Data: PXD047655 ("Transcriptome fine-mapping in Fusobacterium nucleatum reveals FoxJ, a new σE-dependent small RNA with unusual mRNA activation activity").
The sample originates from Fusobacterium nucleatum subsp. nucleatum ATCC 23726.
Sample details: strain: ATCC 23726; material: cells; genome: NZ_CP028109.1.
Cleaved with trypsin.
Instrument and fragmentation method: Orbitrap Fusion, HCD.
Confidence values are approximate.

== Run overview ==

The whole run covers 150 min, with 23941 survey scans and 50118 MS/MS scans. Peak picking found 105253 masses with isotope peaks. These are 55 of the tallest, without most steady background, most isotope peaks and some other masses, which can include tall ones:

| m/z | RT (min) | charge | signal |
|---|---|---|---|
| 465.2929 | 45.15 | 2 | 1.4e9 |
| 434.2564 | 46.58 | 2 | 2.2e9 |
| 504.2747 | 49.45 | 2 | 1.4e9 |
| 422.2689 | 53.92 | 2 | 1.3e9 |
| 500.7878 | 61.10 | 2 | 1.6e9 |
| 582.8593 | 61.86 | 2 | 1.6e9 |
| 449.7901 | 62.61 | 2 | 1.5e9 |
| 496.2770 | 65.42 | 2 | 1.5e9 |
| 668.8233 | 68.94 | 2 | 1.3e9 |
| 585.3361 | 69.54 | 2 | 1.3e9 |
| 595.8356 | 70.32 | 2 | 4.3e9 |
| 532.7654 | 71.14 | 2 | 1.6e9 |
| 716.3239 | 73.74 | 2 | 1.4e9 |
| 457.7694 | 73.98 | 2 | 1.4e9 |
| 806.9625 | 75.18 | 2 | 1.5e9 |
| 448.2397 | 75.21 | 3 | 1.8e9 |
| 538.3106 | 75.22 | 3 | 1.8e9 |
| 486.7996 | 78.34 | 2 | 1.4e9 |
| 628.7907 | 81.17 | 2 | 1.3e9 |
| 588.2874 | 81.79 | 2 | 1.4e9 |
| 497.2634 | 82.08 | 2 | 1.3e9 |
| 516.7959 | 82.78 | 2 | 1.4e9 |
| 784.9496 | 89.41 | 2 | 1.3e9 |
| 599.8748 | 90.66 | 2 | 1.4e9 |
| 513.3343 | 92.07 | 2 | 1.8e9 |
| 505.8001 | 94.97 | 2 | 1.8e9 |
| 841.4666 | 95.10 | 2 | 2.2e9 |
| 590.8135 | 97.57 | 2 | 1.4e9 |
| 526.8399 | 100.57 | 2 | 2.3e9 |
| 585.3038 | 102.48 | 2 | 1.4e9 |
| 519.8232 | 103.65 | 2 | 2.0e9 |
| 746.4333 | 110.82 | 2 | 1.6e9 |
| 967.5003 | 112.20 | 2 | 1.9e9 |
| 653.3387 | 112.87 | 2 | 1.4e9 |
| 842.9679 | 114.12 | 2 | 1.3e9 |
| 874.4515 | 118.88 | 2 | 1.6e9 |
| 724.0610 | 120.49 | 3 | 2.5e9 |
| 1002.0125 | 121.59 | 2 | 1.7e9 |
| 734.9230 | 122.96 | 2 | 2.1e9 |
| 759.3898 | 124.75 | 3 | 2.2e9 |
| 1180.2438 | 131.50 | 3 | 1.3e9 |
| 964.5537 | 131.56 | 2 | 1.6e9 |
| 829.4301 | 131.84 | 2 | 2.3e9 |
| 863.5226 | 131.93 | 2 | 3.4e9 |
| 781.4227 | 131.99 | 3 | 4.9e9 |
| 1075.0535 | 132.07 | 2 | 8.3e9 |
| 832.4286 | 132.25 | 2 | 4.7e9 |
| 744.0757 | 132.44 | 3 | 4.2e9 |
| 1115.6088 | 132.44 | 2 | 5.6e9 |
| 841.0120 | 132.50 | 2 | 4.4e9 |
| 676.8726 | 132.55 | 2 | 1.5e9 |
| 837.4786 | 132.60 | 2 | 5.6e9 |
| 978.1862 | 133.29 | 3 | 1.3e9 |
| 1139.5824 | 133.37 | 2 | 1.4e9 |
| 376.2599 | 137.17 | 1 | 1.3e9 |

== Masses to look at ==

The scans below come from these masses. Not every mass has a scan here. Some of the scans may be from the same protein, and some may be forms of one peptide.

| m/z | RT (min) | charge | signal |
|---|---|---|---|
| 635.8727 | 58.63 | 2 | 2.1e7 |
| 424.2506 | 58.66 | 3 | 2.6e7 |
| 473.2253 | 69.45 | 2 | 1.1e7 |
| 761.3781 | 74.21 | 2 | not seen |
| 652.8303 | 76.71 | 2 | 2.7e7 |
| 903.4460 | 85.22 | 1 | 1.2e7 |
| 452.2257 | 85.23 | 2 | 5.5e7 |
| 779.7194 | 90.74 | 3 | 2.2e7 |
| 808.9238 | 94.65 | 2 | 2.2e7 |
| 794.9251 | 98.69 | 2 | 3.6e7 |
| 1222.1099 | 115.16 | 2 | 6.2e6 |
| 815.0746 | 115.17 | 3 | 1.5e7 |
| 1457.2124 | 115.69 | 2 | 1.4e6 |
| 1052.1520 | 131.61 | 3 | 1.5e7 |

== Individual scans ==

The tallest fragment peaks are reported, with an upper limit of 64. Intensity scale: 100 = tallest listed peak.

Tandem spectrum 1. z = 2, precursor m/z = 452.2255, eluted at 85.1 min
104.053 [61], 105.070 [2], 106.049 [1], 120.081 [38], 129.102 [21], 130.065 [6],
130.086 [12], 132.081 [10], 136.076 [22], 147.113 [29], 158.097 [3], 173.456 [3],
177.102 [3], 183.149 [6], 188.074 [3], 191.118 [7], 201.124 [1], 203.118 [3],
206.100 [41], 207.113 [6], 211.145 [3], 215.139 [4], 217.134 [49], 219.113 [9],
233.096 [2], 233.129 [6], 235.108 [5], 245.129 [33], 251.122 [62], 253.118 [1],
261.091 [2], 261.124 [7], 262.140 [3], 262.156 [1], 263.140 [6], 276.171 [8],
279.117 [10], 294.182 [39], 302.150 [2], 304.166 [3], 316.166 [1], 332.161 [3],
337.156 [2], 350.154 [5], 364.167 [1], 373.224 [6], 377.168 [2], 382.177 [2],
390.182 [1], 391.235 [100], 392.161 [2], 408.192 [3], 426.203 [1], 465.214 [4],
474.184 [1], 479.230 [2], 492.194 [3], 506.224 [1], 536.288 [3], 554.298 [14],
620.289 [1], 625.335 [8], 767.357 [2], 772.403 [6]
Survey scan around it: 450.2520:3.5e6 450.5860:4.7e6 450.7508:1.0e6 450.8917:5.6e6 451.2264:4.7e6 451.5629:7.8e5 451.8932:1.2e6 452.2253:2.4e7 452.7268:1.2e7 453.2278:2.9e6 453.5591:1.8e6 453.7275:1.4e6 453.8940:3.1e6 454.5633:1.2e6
Peptide candidates:
#1 MFAYPFK | 99%
Protein: Glucose-1-phosphate adenylyltransferase (glgC, Q8RF63)
Peak assignments:
y1 +K: 147.113
y2 +F: 294.182
y3 +P: 391.235
y4 +Y: 554.298
y5 +A: 625.335
y6 +F: 772.403
b2 +MF: 279.117
b3 +A: 350.154
y1-18: 129.102
y1-17: 130.086
y2-18: 276.171
y3-18: 373.224
y4-18: 536.288
a2: 251.122
int FA-28: 191.118
int AY-28: 207.113
int PF-28: 217.134
int FA: 219.113
int YP-28: 233.129
int AY: 235.108
int PF: 245.129
int YP: 261.124
int AYP: 332.161
int FAY: 382.177
int YPF: 408.192
int FAYP: 479.230
immonium M: 104.053
immonium F: 120.081
immonium Y: 136.076
Apparently also in the isolation window: MELPIFKDDDK, charge 3, m/z 450.89; its peaks: b2 261.091, y2 262.140, y3 377.168, y4 492.194, y5 620.289, y6 767.357

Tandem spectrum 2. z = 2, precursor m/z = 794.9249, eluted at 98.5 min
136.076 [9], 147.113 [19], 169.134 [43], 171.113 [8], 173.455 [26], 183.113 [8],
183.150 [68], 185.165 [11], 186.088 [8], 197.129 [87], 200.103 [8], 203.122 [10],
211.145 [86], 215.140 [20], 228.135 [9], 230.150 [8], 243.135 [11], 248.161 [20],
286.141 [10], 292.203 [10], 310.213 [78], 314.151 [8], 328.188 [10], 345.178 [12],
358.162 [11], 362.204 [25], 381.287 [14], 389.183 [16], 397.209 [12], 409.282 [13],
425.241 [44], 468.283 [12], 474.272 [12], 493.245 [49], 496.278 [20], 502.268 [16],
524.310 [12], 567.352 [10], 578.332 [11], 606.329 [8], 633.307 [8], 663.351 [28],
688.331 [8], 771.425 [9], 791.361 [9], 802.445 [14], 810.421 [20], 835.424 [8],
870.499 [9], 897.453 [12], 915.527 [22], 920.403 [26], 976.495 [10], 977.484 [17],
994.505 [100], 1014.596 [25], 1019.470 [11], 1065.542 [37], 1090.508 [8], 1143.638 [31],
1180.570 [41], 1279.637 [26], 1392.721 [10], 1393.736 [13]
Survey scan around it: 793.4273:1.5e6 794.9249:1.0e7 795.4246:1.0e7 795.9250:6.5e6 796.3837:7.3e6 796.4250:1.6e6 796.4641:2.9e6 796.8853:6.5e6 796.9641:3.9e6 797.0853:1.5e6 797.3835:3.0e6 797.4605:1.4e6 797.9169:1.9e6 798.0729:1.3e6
Peptide candidates:
#1 VPLVDAPSFGIMNTK | 99%
Protein: Glucose-1-phosphate adenylyltransferase (glgC, Q8RF63)
Peak assignments:
y1 +K: 147.113
y2 +T: 248.161
y3 +N: 362.204
y4 +M: 493.245
y5 +I: 606.329
y6 +G: 663.351
y7 +F: 810.421
y8 +S: 897.453
y9 +P: 994.505
y10 +A: 1065.542
y11 +D: 1180.570
y12 +V: 1279.637
y13 +L: 1392.721
b2 +VP: 197.129
b3 +L: 310.213
b4 +V: 409.282
b5 +D: 524.310
y2-18: 230.150
y3-17: 345.178
y9-18: 976.495
y9-17: 977.484
b3-18: 292.203
a2: 169.134
a4: 381.287
int GI: 171.113
int PL-28: 183.150
int PL: 211.145
int VDA: 286.141
int LVD: 328.188
int PSFG: 389.183
int PLVD: 425.241
int PLVDA: 496.278
int PSFGI: 502.268
int PSFGIM: 633.307
y13 isotope: 1393.736

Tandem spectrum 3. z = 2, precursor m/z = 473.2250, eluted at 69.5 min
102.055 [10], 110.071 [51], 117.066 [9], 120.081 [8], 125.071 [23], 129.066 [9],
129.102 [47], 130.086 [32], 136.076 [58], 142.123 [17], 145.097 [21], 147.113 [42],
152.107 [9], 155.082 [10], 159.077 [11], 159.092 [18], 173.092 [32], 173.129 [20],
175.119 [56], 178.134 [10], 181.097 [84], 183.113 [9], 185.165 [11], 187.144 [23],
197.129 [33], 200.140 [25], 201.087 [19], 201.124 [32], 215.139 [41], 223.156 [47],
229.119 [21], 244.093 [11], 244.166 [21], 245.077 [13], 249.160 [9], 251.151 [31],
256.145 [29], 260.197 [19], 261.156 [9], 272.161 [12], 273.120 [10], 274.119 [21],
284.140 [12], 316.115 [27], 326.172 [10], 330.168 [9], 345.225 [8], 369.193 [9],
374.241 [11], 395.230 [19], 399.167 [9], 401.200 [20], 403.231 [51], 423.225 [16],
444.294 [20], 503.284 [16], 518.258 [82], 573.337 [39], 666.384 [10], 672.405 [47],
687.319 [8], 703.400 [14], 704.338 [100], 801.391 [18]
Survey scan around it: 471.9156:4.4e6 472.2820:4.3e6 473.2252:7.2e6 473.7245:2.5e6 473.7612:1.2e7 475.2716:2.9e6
Peptide candidates:
#1 GSPWDLDR | 99%
Protein: Glucose-1-phosphate adenylyltransferase (glgC, Q8RF63)
Peak assignments:
y1 +R: 175.119
y3 +LD: 403.231
y4 +D: 518.258
y5 +W: 704.338
y6 +P: 801.391
y6^2+: 401.200
y2-17: 273.120
a2: 117.066
int PWD: 399.167
immonium W: 159.092

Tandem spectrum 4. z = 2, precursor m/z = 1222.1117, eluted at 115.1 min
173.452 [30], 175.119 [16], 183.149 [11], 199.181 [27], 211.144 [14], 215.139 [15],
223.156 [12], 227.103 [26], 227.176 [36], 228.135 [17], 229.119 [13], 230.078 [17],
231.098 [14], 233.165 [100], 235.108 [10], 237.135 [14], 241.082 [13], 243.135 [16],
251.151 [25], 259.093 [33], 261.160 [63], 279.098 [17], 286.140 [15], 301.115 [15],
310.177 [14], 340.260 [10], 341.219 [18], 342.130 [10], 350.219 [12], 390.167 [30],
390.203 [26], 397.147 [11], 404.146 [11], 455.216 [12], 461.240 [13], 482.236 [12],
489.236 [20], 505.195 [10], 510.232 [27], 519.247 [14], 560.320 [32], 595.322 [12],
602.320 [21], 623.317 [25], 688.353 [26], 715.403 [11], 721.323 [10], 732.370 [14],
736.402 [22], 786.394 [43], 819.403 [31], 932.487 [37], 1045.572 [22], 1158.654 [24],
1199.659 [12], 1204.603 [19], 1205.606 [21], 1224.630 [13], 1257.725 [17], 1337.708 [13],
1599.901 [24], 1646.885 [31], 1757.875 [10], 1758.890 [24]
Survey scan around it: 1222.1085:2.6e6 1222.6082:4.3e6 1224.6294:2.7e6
Peptide candidates:
#1 FIEEYDPEYVLILSGDHIYK | 99%
Protein: Glucose-1-phosphate adenylyltransferase (glgC, Q8RF63)
Peak assignments:
y2 +YK: 310.177
y4 +HI: 560.320
y6 +GD: 732.370
y7 +S: 819.403
y8 +L: 932.487
y9 +I: 1045.572
y10 +L: 1158.654
y11 +V: 1257.725
y14 +PEY: 1646.885
b2 +FI: 261.160
b3 +E: 390.203
b4 +E: 519.247
a2: 233.165
int LIL: 340.260
int DPE: 342.130
int PEY: 390.167
int SGDH: 397.147
int PEYV: 489.236
int EYDP: 505.195
int PEYVL: 602.320
int PEYVLI: 715.403

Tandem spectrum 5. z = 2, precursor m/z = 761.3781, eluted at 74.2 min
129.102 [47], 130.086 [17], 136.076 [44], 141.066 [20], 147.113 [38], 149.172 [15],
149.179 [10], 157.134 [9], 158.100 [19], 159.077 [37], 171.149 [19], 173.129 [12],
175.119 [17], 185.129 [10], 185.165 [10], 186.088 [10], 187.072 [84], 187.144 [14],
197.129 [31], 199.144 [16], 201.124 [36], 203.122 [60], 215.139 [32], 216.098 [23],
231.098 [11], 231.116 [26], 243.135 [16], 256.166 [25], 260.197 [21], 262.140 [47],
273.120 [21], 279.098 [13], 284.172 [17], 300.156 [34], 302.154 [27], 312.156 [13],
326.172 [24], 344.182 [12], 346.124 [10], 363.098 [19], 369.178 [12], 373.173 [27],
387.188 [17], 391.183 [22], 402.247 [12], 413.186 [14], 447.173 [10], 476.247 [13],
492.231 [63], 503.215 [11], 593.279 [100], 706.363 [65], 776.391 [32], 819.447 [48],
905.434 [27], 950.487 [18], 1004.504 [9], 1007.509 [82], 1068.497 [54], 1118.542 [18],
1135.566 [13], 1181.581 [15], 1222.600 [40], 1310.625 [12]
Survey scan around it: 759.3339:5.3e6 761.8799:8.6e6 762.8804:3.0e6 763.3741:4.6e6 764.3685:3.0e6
Peptide candidates:
#1 GEISQGMLLTTEDK | 99%
Protein: Methionine--tRNA ligase (metG, Q8RE57)
Peak assignments:
y1 +K: 147.113
y2 +D: 262.140
y3 +E: 391.183
y4 +T: 492.231
y5 +T: 593.279
y6 +L: 706.363
y7 +L: 819.447
y8 +M: 950.487
y9 +G: 1007.509
y10 +Q: 1135.566
y11 +S: 1222.600
b2 +GE: 187.072
b3 +I: 300.156
b4 +S: 387.188
y1-18: 129.102
y1-17: 130.086
y3-18: 373.173
y10-17: 1118.542
b4-18: 369.178
a2: 159.077
int IS-28: 173.129
int QG: 186.088
int LT-28: 187.144
int LT-18: 197.129
int IS: 201.124
int LT: 215.139
int SQ: 216.098
int TE: 231.098
int EI: 243.135
int SQG: 273.120
int GML: 302.154
int TED: 346.124
int TTED: 447.173

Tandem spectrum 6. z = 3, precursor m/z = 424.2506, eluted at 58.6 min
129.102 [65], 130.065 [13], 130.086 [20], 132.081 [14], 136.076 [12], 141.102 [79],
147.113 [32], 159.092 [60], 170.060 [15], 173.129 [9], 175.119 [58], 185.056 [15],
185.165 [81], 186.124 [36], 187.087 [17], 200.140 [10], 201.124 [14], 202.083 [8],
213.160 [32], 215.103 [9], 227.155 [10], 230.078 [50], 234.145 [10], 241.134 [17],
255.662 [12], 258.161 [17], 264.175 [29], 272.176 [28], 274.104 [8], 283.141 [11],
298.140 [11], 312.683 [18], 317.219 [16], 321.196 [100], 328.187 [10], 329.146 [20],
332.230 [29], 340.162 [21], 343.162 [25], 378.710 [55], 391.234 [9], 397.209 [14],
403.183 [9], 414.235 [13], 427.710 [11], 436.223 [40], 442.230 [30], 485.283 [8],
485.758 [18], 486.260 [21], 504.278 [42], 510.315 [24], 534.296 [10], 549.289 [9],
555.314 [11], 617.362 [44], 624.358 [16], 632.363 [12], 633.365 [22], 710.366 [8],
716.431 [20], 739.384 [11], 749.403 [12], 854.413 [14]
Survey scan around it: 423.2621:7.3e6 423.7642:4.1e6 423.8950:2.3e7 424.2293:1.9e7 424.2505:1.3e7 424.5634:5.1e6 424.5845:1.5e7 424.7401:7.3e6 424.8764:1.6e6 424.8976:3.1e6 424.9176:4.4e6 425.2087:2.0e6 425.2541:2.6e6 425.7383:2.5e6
Peptide candidates:
#1 IVDNIVIGDGKK | 99%
Protein: Glucose-1-phosphate adenylyltransferase (glgC, Q8RF63)
Peak assignments:
y1 +K: 147.113
y3 +GK: 332.230
y5 +GD: 504.278
y6 +I: 617.362
y7 +V: 716.431
b2 +IV: 213.160
b3 +D: 328.187
b4 +N: 442.230
b5 +I: 555.314
y1-18: 129.102
y1-17: 130.086
a2: 185.165
a4: 414.235
int GDG: 230.078
int VDN: 329.146
int DNI: 343.162

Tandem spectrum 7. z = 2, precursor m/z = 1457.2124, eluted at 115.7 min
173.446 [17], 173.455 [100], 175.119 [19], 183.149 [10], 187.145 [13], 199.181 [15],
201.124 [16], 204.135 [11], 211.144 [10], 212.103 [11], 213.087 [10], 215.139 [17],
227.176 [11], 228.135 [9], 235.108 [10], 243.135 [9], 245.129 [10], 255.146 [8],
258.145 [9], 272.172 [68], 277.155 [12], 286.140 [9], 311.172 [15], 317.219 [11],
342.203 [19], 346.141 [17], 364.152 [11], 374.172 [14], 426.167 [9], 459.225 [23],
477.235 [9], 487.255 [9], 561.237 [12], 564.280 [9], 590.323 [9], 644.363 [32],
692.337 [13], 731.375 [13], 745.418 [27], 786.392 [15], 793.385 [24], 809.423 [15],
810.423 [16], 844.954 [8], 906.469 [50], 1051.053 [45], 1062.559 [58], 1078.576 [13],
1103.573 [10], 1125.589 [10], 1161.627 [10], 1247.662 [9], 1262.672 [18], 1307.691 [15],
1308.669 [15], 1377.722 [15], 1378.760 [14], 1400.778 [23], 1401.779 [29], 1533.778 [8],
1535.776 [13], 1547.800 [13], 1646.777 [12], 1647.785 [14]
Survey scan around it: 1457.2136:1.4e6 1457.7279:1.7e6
Peptide candidates:
#1 IIDFTLTNC[Carbamidomethyl]SNSGIDTVGVLTQYEPR | 90%
Protein: Glucose-1-phosphate adenylyltransferase (glgC, Q8RF63)
Peak assignments:
y1 +R: 175.119
y2 +P: 272.172
y4 +YE: 564.280
y5 +Q: 692.337
y6 +T: 793.385
y7 +L: 906.469
y9 +GV: 1062.559
y10 +V: 1161.627
y11 +T: 1262.672
y14 +GID: 1547.800
b2 +II: 227.176
b3 +D: 342.203
b5 +FT: 590.323
y2-17: 255.146
a2: 199.181
int SGI: 258.145
int GID: 286.140
int DFT-18: 346.141
int DFT: 364.152
int IDFT: 477.235

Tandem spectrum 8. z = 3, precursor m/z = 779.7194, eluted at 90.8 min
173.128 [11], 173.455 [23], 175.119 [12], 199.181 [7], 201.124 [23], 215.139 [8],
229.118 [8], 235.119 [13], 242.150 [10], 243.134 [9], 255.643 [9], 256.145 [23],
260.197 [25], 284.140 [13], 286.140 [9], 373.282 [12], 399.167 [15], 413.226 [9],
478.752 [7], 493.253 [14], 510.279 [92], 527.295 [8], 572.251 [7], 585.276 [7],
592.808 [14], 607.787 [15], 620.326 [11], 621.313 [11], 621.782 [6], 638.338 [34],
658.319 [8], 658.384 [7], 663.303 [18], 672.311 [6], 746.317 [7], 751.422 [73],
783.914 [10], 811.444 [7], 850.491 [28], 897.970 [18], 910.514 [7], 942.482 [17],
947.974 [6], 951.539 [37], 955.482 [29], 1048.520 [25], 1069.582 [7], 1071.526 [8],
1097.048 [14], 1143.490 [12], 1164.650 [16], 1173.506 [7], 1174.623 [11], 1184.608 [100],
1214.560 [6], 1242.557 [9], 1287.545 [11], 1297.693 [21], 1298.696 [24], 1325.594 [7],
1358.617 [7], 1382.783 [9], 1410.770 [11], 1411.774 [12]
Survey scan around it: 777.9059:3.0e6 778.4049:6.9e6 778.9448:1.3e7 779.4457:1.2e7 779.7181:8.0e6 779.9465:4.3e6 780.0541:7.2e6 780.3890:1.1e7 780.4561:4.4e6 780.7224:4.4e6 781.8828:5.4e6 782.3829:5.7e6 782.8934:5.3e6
Peptide candidates:
#1 GSPWDLDRMDGGVTVLQPHTR | 99%
Protein: Glucose-1-phosphate adenylyltransferase (glgC, Q8RF63)
Peak assignments:
y1 +R: 175.119
y3 +HT: 413.226
y4 +P: 510.279
y4^2+: 255.643
y5 +Q: 638.338
y6 +L: 751.422
y7 +V: 850.491
y8 +T: 951.539
y11 +GGV: 1164.650
y14^2+ +RMD: 783.914
y16^2+ +LD: 897.970
y17^2+ +D: 955.482
y18^2+ +W: 1048.520
y19^2+ +P: 1097.048
b10: 1173.506
b12 +GG: 1287.545
y4-17: 493.253
y5-18: 620.326
y5-17: 621.313
int VT-28: 173.128
int VT: 201.124
int DL: 229.118
int PH: 235.119
int LQ: 242.150
int PW-28: 256.145
int PW: 284.140
int PWD: 399.167

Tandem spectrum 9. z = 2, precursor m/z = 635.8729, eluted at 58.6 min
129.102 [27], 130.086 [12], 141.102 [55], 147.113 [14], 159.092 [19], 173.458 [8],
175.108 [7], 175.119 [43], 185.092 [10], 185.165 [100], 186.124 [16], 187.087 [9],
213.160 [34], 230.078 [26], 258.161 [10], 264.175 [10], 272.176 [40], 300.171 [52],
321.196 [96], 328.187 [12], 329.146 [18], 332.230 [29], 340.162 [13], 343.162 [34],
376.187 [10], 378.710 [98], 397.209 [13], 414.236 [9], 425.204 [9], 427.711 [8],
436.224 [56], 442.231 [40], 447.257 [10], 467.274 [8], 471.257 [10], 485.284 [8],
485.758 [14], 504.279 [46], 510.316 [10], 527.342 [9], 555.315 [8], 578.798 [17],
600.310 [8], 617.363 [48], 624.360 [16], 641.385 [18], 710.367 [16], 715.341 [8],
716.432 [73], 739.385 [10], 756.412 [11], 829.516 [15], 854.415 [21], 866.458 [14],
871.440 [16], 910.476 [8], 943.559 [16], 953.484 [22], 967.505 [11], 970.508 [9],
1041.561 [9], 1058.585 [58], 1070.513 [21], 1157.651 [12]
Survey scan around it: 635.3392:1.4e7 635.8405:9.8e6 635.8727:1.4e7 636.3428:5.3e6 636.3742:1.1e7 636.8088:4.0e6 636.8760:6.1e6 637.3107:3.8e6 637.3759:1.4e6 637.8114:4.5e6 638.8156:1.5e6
Same neutral mass as scan 6, in a different charge state and at about the same time. The peaks in common include scan 6's b3, b4, b5, y1, y3, y5, y6 and y7.
Peptide candidates:
#1 IVDNIVIGDGKK | 99%
Protein: Glucose-1-phosphate adenylyltransferase (glgC, Q8RF63)
Peak assignments:
y1 +K: 147.113
y3 +GK: 332.230
y4 +D: 447.257
y5 +G: 504.279
y6 +I: 617.363
y7 +V: 716.432
y8 +I: 829.516
y9 +N: 943.559
y10 +D: 1058.585
y11 +V: 1157.651
b2 +IV: 213.160
b3 +D: 328.187
b4 +N: 442.231
b5 +I: 555.315
y1-18: 129.102
y1-17: 130.086
y10-17: 1041.561
b4-17: 425.204
a2: 185.165
a4: 414.236
int GDG: 230.078
int VDN: 329.146
int DNI: 343.162

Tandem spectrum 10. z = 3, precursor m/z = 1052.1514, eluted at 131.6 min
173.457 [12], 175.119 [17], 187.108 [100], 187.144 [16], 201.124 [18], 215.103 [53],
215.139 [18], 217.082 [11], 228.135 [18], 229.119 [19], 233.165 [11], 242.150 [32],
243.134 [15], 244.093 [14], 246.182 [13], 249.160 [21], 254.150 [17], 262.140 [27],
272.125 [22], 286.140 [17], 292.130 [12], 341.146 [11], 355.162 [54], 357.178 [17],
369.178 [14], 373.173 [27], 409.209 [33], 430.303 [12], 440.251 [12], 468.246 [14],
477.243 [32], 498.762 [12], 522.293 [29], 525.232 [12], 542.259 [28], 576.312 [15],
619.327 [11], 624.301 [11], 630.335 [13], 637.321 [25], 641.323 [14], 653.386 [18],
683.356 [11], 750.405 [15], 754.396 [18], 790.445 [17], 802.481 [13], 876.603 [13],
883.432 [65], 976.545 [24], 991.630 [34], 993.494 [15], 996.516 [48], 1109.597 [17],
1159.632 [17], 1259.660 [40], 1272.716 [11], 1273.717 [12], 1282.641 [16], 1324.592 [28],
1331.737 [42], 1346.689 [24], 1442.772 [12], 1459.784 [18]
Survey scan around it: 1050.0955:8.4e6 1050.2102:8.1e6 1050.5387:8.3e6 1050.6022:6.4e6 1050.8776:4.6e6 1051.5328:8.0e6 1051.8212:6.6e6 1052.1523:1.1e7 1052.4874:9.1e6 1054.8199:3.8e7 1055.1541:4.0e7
Peptide candidates:
#1 DVGTIQSFWDAHMDLLSEDNELDLFDK with an M+1 precursor | 90%
Protein: Glucose-1-phosphate adenylyltransferase (glgC, Q8RF63)
Peak assignments:
y2 +DK: 262.140
y3 +F: 409.209
y4 +L: 522.293
y5 +D: 637.321
y6 +L: 750.405
y8 +NE: 993.494
y11 +SED: 1324.592
b2 +DV: 215.103
b3 +G: 272.125
b4 +T: 373.173
b4-18: 355.162
b5-18: 468.246
a2: 187.108
int NEL: 357.178

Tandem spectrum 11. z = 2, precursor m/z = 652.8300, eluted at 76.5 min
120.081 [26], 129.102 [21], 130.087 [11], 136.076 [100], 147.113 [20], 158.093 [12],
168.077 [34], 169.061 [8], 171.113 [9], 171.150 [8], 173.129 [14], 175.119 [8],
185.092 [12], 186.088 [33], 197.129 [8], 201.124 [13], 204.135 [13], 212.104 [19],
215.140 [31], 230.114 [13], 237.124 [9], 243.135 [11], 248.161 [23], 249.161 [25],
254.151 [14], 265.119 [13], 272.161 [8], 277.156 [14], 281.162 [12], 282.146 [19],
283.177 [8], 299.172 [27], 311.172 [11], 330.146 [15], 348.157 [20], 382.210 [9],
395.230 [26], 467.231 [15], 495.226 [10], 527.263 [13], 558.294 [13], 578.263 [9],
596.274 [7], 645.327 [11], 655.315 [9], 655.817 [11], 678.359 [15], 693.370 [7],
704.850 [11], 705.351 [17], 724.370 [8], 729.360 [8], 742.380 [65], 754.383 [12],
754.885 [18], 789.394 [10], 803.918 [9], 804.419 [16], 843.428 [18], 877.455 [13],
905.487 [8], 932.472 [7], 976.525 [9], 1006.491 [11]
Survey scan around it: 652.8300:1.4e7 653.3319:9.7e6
Peptide candidates:
#1 QGIYTPSYFTK | 99%
Protein: Glucose-1-phosphate adenylyltransferase (glgC, Q8RF63)
Peak assignments:
y1 +K: 147.113
y2 +T: 248.161
y3 +F: 395.230
y4 +Y: 558.294
y5 +S: 645.327
y6 +P: 742.380
y7 +T: 843.428
y8 +Y: 1006.491
b2 +QG: 186.088
b3 +I: 299.172
y1-18: 129.102
y1-17: 130.087
y6-18: 724.370
b2-18: 168.077
b2-17: 169.061
b3-18: 281.162
b3-17: 282.146
b7-18: 729.360
a2: 158.093
int GI: 171.113
int PS: 185.092
int YT-28: 237.124
int IY-28: 249.161
int YT: 265.119
int IY: 277.156
int PSY-18: 330.146
int PSY: 348.157
int PSYF: 495.226
int PSYFT: 596.274
immonium F: 120.081
immonium Y: 136.076

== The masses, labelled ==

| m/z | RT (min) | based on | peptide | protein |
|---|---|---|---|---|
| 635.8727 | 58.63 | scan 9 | IVDNIVIGDGKK | glgC |
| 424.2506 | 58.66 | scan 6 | IVDNIVIGDGKK | glgC |
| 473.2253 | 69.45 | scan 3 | GSPWDLDR | glgC |
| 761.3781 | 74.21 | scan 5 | GEISQGMLLTTEDK | metG |
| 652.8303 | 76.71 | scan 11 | QGIYTPSYFTK | glgC |
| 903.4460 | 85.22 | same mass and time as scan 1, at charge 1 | MFAYPFK | glgC |
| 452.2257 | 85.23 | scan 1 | MFAYPFK | glgC |
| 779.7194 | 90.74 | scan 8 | GSPWDLDRMDGGVTVLQPHTR | glgC |
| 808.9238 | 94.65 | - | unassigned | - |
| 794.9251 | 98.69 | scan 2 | VPLVDAPSFGIMNTK | glgC |
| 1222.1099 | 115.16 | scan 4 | FIEEYDPEYVLILSGDHIYK | glgC |
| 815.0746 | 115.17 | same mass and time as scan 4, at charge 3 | FIEEYDPEYVLILSGDHIYK | glgC |
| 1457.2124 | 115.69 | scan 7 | IIDFTLTNC[Carbamidomethyl]SNSGIDTVGVLTQYEPR | glgC |
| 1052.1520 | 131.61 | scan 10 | DVGTIQSFWDAHMDLLSEDNELDLFDK with an M+1 precursor | glgC |

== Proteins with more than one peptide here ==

- Scans 1, 2, 3, 4, 6, 7, 8, 9, 10 and 11: 9 peptides of Glucose-1-phosphate adenylyltransferase (glgC, Q8RF63). These scans cover residues 41-66, 75-95, 116-135, 159-173, 237-243, 248-274, 282-292 and 356-367 of its 384 residues.